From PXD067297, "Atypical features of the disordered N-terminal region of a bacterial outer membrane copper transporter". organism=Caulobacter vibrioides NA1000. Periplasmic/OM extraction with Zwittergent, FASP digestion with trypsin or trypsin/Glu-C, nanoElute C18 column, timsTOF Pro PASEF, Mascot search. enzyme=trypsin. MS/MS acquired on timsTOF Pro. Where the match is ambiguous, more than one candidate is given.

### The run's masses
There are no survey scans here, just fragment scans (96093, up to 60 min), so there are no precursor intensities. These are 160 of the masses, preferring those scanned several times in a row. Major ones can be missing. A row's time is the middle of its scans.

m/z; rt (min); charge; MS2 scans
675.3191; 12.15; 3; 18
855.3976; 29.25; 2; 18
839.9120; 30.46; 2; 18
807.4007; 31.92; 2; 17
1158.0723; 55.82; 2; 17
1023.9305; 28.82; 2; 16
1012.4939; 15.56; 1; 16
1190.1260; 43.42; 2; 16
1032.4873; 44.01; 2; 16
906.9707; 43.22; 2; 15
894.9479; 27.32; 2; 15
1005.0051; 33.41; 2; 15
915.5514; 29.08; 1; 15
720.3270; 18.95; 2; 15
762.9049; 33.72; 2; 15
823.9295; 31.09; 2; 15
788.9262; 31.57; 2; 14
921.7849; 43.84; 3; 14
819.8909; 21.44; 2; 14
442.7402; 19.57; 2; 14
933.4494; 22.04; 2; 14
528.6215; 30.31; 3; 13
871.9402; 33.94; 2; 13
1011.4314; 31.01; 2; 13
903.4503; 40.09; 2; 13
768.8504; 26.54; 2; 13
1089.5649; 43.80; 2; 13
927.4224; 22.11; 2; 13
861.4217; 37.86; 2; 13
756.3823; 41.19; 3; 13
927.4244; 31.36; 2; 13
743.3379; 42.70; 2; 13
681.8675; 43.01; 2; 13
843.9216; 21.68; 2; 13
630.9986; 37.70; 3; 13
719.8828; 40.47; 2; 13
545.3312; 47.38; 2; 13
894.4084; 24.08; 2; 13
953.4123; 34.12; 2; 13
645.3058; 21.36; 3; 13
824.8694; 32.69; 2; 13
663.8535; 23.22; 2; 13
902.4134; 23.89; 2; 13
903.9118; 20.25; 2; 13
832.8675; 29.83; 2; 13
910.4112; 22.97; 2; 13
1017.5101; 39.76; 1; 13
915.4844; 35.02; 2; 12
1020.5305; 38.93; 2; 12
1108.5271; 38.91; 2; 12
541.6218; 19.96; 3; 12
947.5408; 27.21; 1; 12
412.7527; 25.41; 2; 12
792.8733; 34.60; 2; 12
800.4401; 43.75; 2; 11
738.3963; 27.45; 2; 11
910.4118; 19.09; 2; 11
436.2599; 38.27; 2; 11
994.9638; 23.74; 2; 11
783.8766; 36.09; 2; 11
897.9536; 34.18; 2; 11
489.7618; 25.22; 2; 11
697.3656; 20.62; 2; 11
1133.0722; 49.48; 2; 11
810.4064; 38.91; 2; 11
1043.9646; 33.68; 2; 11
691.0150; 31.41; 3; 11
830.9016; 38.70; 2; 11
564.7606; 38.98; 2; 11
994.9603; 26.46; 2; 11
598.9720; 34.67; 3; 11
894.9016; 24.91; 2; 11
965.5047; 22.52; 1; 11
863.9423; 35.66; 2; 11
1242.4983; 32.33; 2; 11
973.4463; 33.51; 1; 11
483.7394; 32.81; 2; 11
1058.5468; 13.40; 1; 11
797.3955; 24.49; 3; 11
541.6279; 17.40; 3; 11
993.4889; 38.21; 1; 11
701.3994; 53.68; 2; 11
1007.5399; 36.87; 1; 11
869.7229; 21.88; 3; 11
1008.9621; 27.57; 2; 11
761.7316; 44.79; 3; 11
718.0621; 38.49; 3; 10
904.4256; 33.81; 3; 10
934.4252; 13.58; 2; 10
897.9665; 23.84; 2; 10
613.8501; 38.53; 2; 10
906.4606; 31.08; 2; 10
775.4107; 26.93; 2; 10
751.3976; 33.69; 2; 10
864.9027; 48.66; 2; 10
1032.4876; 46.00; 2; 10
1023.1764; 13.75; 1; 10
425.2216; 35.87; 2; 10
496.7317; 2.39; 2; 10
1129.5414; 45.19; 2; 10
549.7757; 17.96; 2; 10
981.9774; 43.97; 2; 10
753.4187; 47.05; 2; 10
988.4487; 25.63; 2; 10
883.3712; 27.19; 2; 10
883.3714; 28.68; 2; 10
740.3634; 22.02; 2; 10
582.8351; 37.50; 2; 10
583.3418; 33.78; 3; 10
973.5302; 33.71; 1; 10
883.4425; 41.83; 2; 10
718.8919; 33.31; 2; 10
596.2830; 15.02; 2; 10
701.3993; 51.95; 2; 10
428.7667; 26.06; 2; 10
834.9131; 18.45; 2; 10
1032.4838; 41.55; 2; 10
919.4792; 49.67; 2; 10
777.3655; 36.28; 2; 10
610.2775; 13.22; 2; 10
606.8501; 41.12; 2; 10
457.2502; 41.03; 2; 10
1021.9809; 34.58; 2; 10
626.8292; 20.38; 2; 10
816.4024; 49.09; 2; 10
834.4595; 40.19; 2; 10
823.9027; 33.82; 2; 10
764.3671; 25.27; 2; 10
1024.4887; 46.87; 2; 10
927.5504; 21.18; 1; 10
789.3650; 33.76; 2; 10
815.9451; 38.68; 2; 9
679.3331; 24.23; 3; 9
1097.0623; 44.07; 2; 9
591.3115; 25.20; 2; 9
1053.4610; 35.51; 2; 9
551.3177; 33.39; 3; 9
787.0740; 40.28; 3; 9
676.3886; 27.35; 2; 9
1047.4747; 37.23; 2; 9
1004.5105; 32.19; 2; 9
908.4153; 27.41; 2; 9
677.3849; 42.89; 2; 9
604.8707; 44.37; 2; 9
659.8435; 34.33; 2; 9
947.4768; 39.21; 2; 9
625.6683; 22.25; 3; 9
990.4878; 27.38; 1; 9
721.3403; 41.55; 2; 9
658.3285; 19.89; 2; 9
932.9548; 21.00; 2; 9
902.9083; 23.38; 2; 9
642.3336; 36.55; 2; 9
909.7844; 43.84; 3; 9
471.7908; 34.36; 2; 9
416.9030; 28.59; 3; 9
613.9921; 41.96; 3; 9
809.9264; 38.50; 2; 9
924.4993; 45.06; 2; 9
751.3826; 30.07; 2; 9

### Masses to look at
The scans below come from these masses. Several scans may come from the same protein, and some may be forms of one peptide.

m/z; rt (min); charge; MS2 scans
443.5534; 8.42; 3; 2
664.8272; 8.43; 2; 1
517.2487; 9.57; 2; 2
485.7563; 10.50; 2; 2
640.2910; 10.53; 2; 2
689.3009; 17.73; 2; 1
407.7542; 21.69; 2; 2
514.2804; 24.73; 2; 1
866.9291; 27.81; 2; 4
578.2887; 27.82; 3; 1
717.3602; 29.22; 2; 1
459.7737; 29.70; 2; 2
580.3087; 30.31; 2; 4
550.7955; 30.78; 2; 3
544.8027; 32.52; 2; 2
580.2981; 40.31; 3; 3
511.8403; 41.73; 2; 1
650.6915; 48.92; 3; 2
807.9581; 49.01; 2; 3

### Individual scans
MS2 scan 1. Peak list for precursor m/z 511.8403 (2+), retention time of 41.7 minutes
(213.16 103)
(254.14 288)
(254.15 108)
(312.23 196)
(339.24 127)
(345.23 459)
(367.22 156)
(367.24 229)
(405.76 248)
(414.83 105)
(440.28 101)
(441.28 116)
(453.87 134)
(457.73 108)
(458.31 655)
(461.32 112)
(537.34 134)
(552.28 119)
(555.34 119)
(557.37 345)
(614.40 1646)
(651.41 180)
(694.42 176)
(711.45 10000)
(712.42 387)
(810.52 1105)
Peptide matches: {"VLVPGVLAVR": 0.99}
Fragment annotation:
ion	m/z
y3	345.23
y4	458.31
y5	557.37
y6	614.40
y7	711.45
y8	810.52
y8++	405.76
b2	213.16
b3	312.23
y4-NH3	441.28
y7-NH3	694.42
internal-VPG	254.15
internal-LVPG	367.24
internal-PGVLAV	537.34

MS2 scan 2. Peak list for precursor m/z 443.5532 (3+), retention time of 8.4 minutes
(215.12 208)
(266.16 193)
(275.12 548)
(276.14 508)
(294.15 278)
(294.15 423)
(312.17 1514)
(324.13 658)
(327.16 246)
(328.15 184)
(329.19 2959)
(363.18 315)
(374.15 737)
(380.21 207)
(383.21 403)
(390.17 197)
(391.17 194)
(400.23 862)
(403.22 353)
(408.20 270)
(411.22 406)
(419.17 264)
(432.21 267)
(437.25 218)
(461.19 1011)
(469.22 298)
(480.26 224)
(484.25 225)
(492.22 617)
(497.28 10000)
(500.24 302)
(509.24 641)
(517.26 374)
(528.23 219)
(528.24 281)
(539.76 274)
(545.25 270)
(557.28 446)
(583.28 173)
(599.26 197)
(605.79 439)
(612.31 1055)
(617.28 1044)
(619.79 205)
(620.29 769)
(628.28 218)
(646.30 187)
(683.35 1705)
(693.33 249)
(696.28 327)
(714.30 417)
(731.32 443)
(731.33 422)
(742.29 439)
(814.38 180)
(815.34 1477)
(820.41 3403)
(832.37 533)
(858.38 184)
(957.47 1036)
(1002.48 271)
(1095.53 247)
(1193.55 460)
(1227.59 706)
Peptide matches: {"TNGVHHADPAPGR": 0.99}
Fragment annotation:
ion	m/z
y3	329.19
y4	400.23
y5	497.28
y6	612.31
y7	683.35
y8	820.41
y9	957.47
y11++	557.28
y12	1227.59
b5	509.24
b6	646.30
b8	832.37
y2-NH3	215.12
y3-NH3	312.17
y4-NH3	383.21
y5-NH3	480.26
y11-H2O	1095.53
y12-NH3++	605.79
b5-NH3	492.22
b8-NH3	815.34
internal-HH	275.12
internal-GVH	294.15
internal-HAD	324.13
internal-NGVH	408.20
internal-HHAD	461.19

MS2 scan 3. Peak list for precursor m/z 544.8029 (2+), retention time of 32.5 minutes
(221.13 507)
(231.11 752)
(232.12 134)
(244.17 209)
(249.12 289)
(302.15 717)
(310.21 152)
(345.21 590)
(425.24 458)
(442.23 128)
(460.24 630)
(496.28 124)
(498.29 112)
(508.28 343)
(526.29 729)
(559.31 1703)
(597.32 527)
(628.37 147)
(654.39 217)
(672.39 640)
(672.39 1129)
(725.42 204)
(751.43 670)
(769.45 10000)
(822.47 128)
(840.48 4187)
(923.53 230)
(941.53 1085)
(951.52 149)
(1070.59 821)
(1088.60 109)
Peptide matches: {"FTAPLVDTPK": 0.99}
Fragment annotation:
ion	m/z
y2	244.17
y3	345.21
y4	460.24
y5	559.31
y6	672.39
y7	769.45
y8	840.48
y9	941.53
b2	249.12
y4-H2O	442.23
y6-H2O	654.39
y7-H2O	751.43
y8-H2O	822.47
y9-H2O	923.53
b2-H2O	231.11
b3-H2O	302.15
a2	221.13
precursor	1088.60
internal-PLVD	425.24
internal-PLVDT	526.29

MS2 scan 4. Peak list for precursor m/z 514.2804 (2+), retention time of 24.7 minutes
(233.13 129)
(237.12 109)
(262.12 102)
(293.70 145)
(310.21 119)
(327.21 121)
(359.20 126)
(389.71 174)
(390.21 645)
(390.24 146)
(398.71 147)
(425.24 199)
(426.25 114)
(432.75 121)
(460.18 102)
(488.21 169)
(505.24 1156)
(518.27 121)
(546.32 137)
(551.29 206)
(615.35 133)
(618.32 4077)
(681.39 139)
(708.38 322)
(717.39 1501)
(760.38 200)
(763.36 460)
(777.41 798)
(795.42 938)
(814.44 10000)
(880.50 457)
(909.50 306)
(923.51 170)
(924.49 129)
Peptide matches: {"NVPVLDSGAR": 0.99}
Fragment annotation:
ion	m/z
y4	390.21
y5	505.24
y6	618.32
y7	717.39
y7++	359.20
y8	814.44
y5-NH3	488.21
y8-H2O++	398.71
internal-PVL	310.21
internal-PVLD	425.24

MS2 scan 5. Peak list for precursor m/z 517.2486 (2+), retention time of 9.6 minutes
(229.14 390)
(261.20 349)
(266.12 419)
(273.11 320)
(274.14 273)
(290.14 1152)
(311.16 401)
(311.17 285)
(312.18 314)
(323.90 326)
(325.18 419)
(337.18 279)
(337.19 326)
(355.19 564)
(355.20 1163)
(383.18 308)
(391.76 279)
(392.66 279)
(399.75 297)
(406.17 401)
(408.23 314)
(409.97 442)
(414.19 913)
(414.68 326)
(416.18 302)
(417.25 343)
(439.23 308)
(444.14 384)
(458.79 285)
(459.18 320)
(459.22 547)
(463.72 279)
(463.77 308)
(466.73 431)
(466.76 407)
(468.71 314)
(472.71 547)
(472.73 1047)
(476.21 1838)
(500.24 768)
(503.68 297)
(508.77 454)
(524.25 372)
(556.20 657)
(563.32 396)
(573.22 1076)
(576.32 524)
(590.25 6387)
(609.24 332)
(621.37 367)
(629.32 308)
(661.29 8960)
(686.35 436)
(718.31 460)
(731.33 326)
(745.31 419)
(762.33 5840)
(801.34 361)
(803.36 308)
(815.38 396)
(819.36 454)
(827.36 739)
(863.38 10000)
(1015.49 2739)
Peptide matches: {"AVTTANADDR": 0.99}
Fragment annotation:
ion	m/z
y2	290.14
y4	476.21
y5	590.25
y6	661.29
y7	762.33
y8	863.38
b7	629.32
y4-NH3	459.18
y5-NH3	573.22
y7-NH3	745.31
y9-H2O++	472.73
b4-H2O	355.20

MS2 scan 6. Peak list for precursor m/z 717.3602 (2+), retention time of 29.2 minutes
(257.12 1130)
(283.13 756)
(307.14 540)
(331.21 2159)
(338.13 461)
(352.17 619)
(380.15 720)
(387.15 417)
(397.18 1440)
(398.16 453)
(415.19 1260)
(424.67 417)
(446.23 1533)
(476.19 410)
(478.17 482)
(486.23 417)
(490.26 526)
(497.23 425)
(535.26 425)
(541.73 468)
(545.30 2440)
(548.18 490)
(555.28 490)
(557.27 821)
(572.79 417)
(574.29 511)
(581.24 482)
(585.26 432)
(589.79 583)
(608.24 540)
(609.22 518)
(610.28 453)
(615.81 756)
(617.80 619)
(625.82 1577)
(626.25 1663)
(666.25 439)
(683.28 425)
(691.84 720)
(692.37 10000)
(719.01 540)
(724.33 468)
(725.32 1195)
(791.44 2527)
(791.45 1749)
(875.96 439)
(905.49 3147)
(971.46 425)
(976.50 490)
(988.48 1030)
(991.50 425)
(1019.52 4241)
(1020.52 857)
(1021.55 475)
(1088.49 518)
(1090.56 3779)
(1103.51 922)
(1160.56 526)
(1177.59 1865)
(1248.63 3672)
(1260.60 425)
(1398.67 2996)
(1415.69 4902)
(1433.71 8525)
Peptide matches: {"GQASANNVFVDGVR": 0.99}
Fragment annotation:
ion	m/z
y3	331.21
y4	446.23
y5	545.30
y6	692.37
y7	791.44
y8	905.49
y9	1019.52
y10	1090.56
y11	1177.59
y12	1248.63
b3	257.12
b5	415.19
b10	988.48
b11	1103.51
y11-NH3	1160.56
y12-H2O++	615.81
b5-H2O	397.18
b7-NH3	626.25
b8-H2O	724.33
b8-NH3	725.32
b10-NH3	971.46
precursor	1433.71

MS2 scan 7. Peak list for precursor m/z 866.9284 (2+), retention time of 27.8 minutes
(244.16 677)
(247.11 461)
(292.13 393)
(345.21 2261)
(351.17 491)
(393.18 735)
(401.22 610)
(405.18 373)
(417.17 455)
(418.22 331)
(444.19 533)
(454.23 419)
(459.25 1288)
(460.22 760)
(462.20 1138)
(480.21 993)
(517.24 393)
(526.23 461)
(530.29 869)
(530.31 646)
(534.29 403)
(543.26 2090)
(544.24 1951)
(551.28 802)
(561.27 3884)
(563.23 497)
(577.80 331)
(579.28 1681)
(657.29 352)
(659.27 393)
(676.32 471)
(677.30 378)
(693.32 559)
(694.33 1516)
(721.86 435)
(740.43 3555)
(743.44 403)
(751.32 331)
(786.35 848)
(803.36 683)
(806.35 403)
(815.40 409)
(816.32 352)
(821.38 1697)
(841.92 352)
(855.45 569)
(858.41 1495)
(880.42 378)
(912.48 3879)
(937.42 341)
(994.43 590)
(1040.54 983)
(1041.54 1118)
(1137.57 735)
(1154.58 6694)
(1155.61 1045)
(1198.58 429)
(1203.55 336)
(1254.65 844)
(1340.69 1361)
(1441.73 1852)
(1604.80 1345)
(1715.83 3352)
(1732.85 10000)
Peptide matches: {"GAYTSVNQGDPLANTPK": 0.99}
Fragment annotation:
ion	m/z
y2	244.16
y3	345.21
y4	459.25
y5	530.29
y7	740.43
y8	855.45
y9	912.48
y10	1040.54
y11	1154.58
y11++	577.80
y13	1340.69
y14	1441.73
y15	1604.80
b3	292.13
b4	393.18
b5	480.21
b6	579.28
b7	693.32
b8	821.38
b12	1203.55
y11-NH3	1137.57
b5-H2O	462.20
b6-H2O	561.27
b8-H2O	803.36
a6	551.28
precursor-NH3++	858.41
precursor	1732.85
y10 isotope	1041.54

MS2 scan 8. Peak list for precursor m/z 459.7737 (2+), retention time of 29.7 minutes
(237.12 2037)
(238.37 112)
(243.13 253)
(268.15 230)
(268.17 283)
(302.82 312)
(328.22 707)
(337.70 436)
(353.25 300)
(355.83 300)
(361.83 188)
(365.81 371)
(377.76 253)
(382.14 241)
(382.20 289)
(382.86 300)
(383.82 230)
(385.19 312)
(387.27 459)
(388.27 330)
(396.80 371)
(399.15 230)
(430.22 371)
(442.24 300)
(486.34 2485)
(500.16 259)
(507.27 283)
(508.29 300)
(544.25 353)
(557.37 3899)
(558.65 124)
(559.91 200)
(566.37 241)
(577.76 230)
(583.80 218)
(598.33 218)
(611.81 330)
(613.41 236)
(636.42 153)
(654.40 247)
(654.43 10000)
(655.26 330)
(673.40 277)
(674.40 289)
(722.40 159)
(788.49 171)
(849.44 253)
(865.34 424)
Peptide matches: {"TYPAVLVR": 0.99}
Fragment annotation:
ion	m/z
y3	387.27
y4	486.34
y5	557.37
y6	654.43
a2	237.12
internal-PAV	268.17

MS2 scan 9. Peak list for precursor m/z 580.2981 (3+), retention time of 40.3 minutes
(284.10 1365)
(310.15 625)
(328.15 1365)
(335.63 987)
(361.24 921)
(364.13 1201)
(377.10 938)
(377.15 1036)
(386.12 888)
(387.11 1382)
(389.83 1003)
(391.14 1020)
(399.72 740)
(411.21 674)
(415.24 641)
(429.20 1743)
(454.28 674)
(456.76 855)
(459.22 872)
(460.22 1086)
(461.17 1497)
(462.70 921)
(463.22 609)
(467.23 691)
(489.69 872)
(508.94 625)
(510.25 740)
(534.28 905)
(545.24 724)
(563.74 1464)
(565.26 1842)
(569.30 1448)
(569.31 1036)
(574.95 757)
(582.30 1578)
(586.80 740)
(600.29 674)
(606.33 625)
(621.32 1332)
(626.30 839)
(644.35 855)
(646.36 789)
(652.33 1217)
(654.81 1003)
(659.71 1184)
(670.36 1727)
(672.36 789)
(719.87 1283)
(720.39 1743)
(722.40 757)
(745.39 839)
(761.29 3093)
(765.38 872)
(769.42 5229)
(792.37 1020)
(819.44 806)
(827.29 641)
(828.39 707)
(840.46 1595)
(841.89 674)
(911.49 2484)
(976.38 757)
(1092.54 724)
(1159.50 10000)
Peptide matches: {"WNPTETVAAVTDLHGK": 0.90}
Fragment annotation:
ion	m/z
y4	454.28
y5	569.30
y6	670.36
y7	769.42
y8	840.46
y9	911.49
y14++	719.87
b7	828.39
y6-H2O	652.33
b2-NH3	284.10
internal-PTE	328.15

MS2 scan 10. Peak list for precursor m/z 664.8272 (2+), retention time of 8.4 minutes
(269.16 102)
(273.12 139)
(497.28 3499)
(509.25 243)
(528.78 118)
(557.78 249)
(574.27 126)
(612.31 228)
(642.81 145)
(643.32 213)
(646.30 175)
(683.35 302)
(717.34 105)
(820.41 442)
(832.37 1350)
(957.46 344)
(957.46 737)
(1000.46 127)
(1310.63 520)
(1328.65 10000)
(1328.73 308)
The same neutral mass as scan 2, at another charge and at about the same time. The peaks in common include scan 2's b5, b6, b8, y5, y6, y7, y8 and y9.
Peptide matches: {"TNGVHHADPAPGR": 0.99}
Fragment annotation:
ion	m/z
y5	497.28
y6	612.31
y7	683.35
y8	820.41
y9	957.46
y10++	528.78
b3	273.12
b5	509.25
b6	646.30
b7	717.34
b8	832.37
b10	1000.46
precursor	1328.65

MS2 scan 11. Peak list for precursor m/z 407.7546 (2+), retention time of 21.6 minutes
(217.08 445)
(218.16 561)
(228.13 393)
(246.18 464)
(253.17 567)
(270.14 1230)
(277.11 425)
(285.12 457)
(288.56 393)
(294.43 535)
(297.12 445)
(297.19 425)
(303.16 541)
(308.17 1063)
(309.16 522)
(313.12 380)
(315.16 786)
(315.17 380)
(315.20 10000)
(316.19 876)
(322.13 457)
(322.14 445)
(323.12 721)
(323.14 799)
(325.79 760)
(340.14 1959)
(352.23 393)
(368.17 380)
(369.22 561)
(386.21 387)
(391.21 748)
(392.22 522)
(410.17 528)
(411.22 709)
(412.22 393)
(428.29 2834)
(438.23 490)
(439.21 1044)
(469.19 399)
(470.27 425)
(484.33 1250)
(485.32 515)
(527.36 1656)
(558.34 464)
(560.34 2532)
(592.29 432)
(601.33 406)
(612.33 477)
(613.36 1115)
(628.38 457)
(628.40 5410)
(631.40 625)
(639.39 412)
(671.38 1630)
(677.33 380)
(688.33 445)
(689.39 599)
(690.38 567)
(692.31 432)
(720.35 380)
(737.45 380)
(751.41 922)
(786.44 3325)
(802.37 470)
Peptide matches: {"SVTVIPAK": 0.98}
Fragment annotation:
ion	m/z
y3	315.20
y4	428.29
y5	527.36
y6	628.40
y3-H2O	297.19
b3-H2O	270.14
b4-H2O	369.22

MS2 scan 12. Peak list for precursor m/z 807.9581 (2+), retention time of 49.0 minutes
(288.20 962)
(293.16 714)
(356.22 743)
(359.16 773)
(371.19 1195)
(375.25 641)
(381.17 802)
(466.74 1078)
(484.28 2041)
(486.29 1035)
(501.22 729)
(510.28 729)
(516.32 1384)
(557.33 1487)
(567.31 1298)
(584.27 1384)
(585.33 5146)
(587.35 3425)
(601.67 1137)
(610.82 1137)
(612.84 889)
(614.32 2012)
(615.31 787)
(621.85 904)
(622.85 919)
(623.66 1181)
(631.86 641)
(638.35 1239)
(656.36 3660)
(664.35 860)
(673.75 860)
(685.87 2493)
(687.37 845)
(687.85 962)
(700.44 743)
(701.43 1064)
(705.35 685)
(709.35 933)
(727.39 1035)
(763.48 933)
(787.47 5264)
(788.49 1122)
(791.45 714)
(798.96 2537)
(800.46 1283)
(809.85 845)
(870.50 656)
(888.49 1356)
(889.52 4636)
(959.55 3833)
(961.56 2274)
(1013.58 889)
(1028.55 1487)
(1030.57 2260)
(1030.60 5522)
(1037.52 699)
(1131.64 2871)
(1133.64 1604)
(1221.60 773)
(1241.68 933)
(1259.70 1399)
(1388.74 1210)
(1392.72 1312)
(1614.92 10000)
Peptide matches: {"IIEQTAATSLADILR": 0.99}
Fragment annotation:
ion	m/z
y2	288.20
y4	516.32
y5	587.35
y6	700.44
y7	787.47
y9	959.55
y10	1030.60
y11	1131.64
y12	1259.70
y13	1388.74
b3	356.22
b4	484.28
b5	585.33
b6	656.36
b7	727.39
b10	1028.55
y8-H2O	870.50
y11-H2O++	557.33
y12-H2O	1241.68
y12-NH3++	621.85
y13-H2O++	685.87
b5-H2O	567.31
b6-H2O	638.35
precursor-H2O++	798.96
precursor	1614.92
internal-IEQ	371.19

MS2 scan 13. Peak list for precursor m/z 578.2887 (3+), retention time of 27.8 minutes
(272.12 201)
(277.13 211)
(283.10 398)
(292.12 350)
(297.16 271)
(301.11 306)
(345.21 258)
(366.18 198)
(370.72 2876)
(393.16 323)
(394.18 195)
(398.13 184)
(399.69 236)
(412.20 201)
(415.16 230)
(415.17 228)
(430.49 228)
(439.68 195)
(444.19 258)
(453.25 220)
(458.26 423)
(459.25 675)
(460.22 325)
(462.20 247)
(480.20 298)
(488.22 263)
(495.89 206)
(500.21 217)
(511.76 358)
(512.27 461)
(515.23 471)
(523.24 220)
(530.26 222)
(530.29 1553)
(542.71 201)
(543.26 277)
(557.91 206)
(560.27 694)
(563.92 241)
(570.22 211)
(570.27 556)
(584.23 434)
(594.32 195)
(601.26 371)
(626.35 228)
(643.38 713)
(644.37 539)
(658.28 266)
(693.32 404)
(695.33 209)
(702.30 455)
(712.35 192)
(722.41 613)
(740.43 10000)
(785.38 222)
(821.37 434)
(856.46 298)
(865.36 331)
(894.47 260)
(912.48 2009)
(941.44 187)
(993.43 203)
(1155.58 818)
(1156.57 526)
The same neutral mass as scan 7, at another charge and at about the same time. The peaks in common include scan 7's b5, b7, b8, y3, y4, y5, y7 and y9.
Peptide matches: {"GAYTSVNQGDPLANTPK": 0.99}
Fragment annotation:
ion	m/z
y3	345.21
y4	459.25
y5	530.29
y6	643.38
y7	740.43
y7++	370.72
y9	912.48
b5	480.20
b7	693.32
b8	821.37
b10	993.43
y6-NH3	626.35
y7-H2O	722.41
y9-H2O	894.47
y10-H2O++	511.76
y14-H2O++	712.35
b5-H2O	462.20
internal-QGD	301.11
internal-NQGD	415.16
internal-PLANTP	594.32

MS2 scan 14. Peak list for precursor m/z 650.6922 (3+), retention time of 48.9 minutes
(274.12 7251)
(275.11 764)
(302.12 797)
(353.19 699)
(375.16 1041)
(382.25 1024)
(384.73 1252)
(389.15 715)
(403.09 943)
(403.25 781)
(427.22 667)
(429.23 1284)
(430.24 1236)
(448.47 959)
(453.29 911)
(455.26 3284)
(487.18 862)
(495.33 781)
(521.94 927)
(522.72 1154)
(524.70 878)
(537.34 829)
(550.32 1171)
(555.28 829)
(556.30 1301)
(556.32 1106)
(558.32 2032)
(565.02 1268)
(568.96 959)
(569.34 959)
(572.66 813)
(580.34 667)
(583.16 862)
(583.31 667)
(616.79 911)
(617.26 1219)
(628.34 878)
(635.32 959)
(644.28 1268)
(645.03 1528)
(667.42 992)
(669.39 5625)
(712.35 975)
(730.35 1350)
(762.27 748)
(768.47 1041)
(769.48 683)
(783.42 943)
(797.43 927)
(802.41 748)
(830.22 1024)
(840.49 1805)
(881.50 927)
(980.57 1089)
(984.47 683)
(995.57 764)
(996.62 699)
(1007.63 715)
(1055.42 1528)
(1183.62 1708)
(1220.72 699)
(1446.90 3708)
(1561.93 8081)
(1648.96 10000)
Peptide matches: {"DWSDLIKPGVAVITPNPK": 0.99}
Fragment annotation:
ion	m/z
y4	455.26
y5	556.30
y6	669.39
y7	768.47
y7++	384.73
y12	1220.72
y13++	667.42
y14	1446.90
y15	1561.93
y16	1648.96
y16+++	550.32
b2	302.12
b3	389.15
b5	617.26
b6	730.35
b11-NH3++	583.31
a2	274.12
precursor-NH3+++	645.03
internal-SDLI	429.23
internal-PGVAVI	537.34

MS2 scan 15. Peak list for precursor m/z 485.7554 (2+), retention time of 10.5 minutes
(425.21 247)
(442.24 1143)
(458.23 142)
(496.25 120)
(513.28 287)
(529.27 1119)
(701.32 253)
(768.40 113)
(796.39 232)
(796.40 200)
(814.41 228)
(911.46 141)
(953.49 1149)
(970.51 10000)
Peptide matches: {"RLGDAPGER": 0.99}
Fragment annotation:
ion	m/z
y4	458.23
y5	529.27
y7	701.32
y8	814.41
b4	442.24
b5	513.28
b8	796.39
b4-NH3	425.21
b5-NH3	496.25
a8	768.40
precursor	970.51

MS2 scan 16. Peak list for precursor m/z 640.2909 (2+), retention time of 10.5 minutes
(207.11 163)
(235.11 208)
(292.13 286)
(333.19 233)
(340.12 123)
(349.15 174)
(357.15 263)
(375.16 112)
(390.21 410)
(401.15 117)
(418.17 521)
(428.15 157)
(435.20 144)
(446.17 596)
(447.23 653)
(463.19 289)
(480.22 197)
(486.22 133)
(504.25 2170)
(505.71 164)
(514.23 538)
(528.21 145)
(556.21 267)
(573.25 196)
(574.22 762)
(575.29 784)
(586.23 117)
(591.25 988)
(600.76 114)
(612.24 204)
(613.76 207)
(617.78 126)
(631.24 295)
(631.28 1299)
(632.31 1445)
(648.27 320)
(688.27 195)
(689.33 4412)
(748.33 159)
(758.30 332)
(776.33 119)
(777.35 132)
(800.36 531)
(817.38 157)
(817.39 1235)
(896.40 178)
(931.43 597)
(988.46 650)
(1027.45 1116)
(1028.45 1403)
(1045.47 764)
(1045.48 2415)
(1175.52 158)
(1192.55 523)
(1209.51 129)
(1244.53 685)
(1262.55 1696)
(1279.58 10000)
Peptide matches: {"SFGGNQGGAGGGASR": 0.99}
Fragment annotation:
ion	m/z
y3	333.19
y4	390.21
y5	447.23
y6	504.25
y7	575.29
y8	632.31
y9	689.33
y10	817.39
y11	931.43
y12	988.46
y13	1045.48
y14	1192.55
b2	235.11
b3	292.13
b4	349.15
b5	463.19
b6	591.25
b7	648.27
b9	776.33
y10-NH3	800.36
y12-NH3++	486.22
y13-NH3	1028.45
y14-NH3	1175.52
b5-NH3	446.17
b6-H2O	573.25
b6-NH3	574.22
b7-NH3	631.24
b8-NH3	688.27
a2	207.11
a5	435.20
precursor-H2O++	631.28
precursor	1279.58
internal-GGNQ	357.15

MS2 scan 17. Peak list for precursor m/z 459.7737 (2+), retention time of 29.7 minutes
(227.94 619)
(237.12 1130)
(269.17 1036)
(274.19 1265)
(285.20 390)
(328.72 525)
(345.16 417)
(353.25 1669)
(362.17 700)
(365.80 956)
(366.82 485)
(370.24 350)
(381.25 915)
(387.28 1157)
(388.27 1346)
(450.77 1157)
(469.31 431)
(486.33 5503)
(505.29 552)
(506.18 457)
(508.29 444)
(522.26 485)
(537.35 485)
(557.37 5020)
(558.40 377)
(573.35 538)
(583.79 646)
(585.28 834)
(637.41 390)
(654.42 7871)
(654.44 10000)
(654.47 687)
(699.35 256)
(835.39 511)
Same precursor as scan 8 and at about the same time. The peaks in common include that scan's y3, y4, y5 and y6.
Peptide matches: {"TYPAVLVR": 0.99}
Fragment annotation:
ion	m/z
y2	274.19
y3	387.28
y4	486.33
y5	557.37
y6	654.44
b3	362.17
y3-NH3	370.24
y4-NH3	469.31
y6-NH3	637.41
a2	237.12
precursor-H2O++	450.77
internal-PAVL	381.25

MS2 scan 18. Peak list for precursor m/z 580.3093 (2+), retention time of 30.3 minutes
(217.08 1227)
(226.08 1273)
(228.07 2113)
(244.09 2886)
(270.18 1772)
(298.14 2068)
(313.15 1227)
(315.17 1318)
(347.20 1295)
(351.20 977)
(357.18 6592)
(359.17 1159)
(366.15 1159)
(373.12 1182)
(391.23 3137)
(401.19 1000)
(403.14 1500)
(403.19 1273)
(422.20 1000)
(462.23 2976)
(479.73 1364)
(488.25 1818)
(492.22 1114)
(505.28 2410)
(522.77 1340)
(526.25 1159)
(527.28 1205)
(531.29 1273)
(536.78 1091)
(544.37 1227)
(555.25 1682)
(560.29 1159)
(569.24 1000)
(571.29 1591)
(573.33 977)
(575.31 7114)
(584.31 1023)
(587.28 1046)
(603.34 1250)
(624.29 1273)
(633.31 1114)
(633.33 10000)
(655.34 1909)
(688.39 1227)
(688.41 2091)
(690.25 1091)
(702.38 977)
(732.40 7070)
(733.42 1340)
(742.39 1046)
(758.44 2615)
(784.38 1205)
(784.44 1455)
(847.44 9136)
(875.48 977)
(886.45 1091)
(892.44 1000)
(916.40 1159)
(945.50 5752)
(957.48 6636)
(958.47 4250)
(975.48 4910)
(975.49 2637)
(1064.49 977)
Peptide matches: {"AIQDVGANPFK": 0.99}
Fragment annotation:
ion	m/z
y3	391.23
y4	505.28
y6	633.33
y7	732.40
y8	847.44
y9	975.48
y9++	488.25
b5	527.28
b6	584.31
b7	655.34
y9-H2O	957.48
y9-NH3	958.47
y9-NH3++	479.73
internal-IQD	357.18

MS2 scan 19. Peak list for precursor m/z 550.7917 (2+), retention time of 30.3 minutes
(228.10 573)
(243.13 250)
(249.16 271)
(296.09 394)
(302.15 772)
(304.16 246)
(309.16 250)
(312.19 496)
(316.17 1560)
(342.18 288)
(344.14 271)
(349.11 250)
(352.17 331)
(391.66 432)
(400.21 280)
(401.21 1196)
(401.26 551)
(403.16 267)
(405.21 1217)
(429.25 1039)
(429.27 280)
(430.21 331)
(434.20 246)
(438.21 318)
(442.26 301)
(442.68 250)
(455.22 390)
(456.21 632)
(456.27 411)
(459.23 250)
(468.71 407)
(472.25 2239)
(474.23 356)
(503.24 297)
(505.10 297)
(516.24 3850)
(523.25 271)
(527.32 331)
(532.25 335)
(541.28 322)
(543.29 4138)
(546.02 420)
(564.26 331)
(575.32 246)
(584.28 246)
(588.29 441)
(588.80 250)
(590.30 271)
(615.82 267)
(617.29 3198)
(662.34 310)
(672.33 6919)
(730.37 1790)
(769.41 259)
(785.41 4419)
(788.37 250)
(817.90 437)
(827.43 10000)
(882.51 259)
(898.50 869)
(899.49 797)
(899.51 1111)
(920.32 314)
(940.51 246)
Peptide matches: {"AMLLEAAPER": 0.99}
Fragment annotation:
ion	m/z
y2	304.16
y3	401.21
y4	472.25
y5	543.29
y6	672.33
y7	785.41
y8	898.50
b3	316.17
b4	429.25
y4-NH3	455.22
a4	401.26

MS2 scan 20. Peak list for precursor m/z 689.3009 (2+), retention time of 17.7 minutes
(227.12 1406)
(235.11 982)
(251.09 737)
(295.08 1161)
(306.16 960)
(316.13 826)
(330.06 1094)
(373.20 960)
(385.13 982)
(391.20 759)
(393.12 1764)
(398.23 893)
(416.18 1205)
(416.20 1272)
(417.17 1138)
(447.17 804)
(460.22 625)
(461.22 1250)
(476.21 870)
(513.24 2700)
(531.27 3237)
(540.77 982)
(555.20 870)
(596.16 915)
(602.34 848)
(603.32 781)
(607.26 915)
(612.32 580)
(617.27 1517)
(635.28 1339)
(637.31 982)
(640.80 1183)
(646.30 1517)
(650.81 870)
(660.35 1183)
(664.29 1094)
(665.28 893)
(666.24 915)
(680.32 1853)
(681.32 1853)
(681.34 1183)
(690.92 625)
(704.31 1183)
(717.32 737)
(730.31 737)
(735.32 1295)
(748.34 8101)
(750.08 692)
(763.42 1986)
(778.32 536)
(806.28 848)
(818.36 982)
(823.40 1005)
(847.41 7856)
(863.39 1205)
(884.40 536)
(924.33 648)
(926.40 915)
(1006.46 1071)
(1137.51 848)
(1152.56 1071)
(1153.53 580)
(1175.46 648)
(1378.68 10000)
Peptide matches: no reliable match

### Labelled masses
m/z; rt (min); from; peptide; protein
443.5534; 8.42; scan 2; TNGVHHADPAPGR; TonB-dependent receptor (A0A0H3C5S7)
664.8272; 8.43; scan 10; TNGVHHADPAPGR; TonB-dependent receptor (A0A0H3C5S7)
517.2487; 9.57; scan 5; AVTTANADDR; TonB-dependent receptor (A0A0H3C5S7)
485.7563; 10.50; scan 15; RLGDAPGER; spt
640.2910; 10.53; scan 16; SFGGNQGGAGGGASR; TonB-dependent receptor (A0A0H3C5S7)
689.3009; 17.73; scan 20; no label; -
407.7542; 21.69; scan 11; SVTVIPAK; TonB-dependent receptor (A0A0H3C5S7)
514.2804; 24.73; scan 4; NVPVLDSGAR; ABC-type sulfate transport system, periplasmic component (A0A0H3C475)
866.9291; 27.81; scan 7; GAYTSVNQGDPLANTPK; TonB-dependent receptor (A0A0H3C5S7)
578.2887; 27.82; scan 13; GAYTSVNQGDPLANTPK; TonB-dependent receptor (A0A0H3C5S7)
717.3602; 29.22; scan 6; GQASANNVFVDGVR; TonB-dependent receptor (A0A0H3C5S7)
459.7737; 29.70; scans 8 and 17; TYPAVLVR; MmcQ/YjbR family DNA-binding protein (A0A0H3CBJ8)
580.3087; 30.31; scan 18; AIQDVGANPFK; spt
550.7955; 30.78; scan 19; AMLLEAAPER; MmcQ/YjbR family DNA-binding protein (A0A0H3CBJ8)
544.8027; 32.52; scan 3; FTAPLVDTPK; TonB-dependent receptor (A0A0H3C5S7)
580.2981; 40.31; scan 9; WNPTETVAAVTDLHGK; TonB-dependent receptor (A0A0H3C5S7)
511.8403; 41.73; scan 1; VLVPGVLAVR; MmcQ/YjbR family DNA-binding protein (A0A0H3CBJ8)
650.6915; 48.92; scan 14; DWSDLIKPGVAVITPNPK; ABC-type sulfate transport system, periplasmic component (A0A0H3C475)
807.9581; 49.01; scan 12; IIEQTAATSLADILR; TonB-dependent receptor (A0A0H3C5S7)

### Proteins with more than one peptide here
- Scans 1, 8, 17 and 19: 3 peptides of MmcQ/YjbR family DNA-binding protein (CCNA_03423, A0A0H3CBJ8). These scans cover residues 56-65, 72-81 and 90-97 of its 129 residues.
- Scans 2, 3, 5, 6, 7, 9, 10, 11, 12, 13 and 16: 9 peptides of TonB-dependent receptor (CCNA_00028, A0A0H3C5S7). These scans cover residues 44-53, 73-105, 129-142, 367-382, 655-671, 698-712 and 751-763 of its 773 residues.
- Scans 4 and 14: 2 peptides of ABC-type sulfate transport system, periplasmic component (CCNA_00288, A0A0H3C475). These scans cover residues 150-167 and 204-213 of its 349 residues.
- Scans 15 and 18: 2 peptides of Serine palmitoyltransferase (spt, A0A0H3C7E9). These scans cover residues 16-26 and 168-176 of its 404 residues.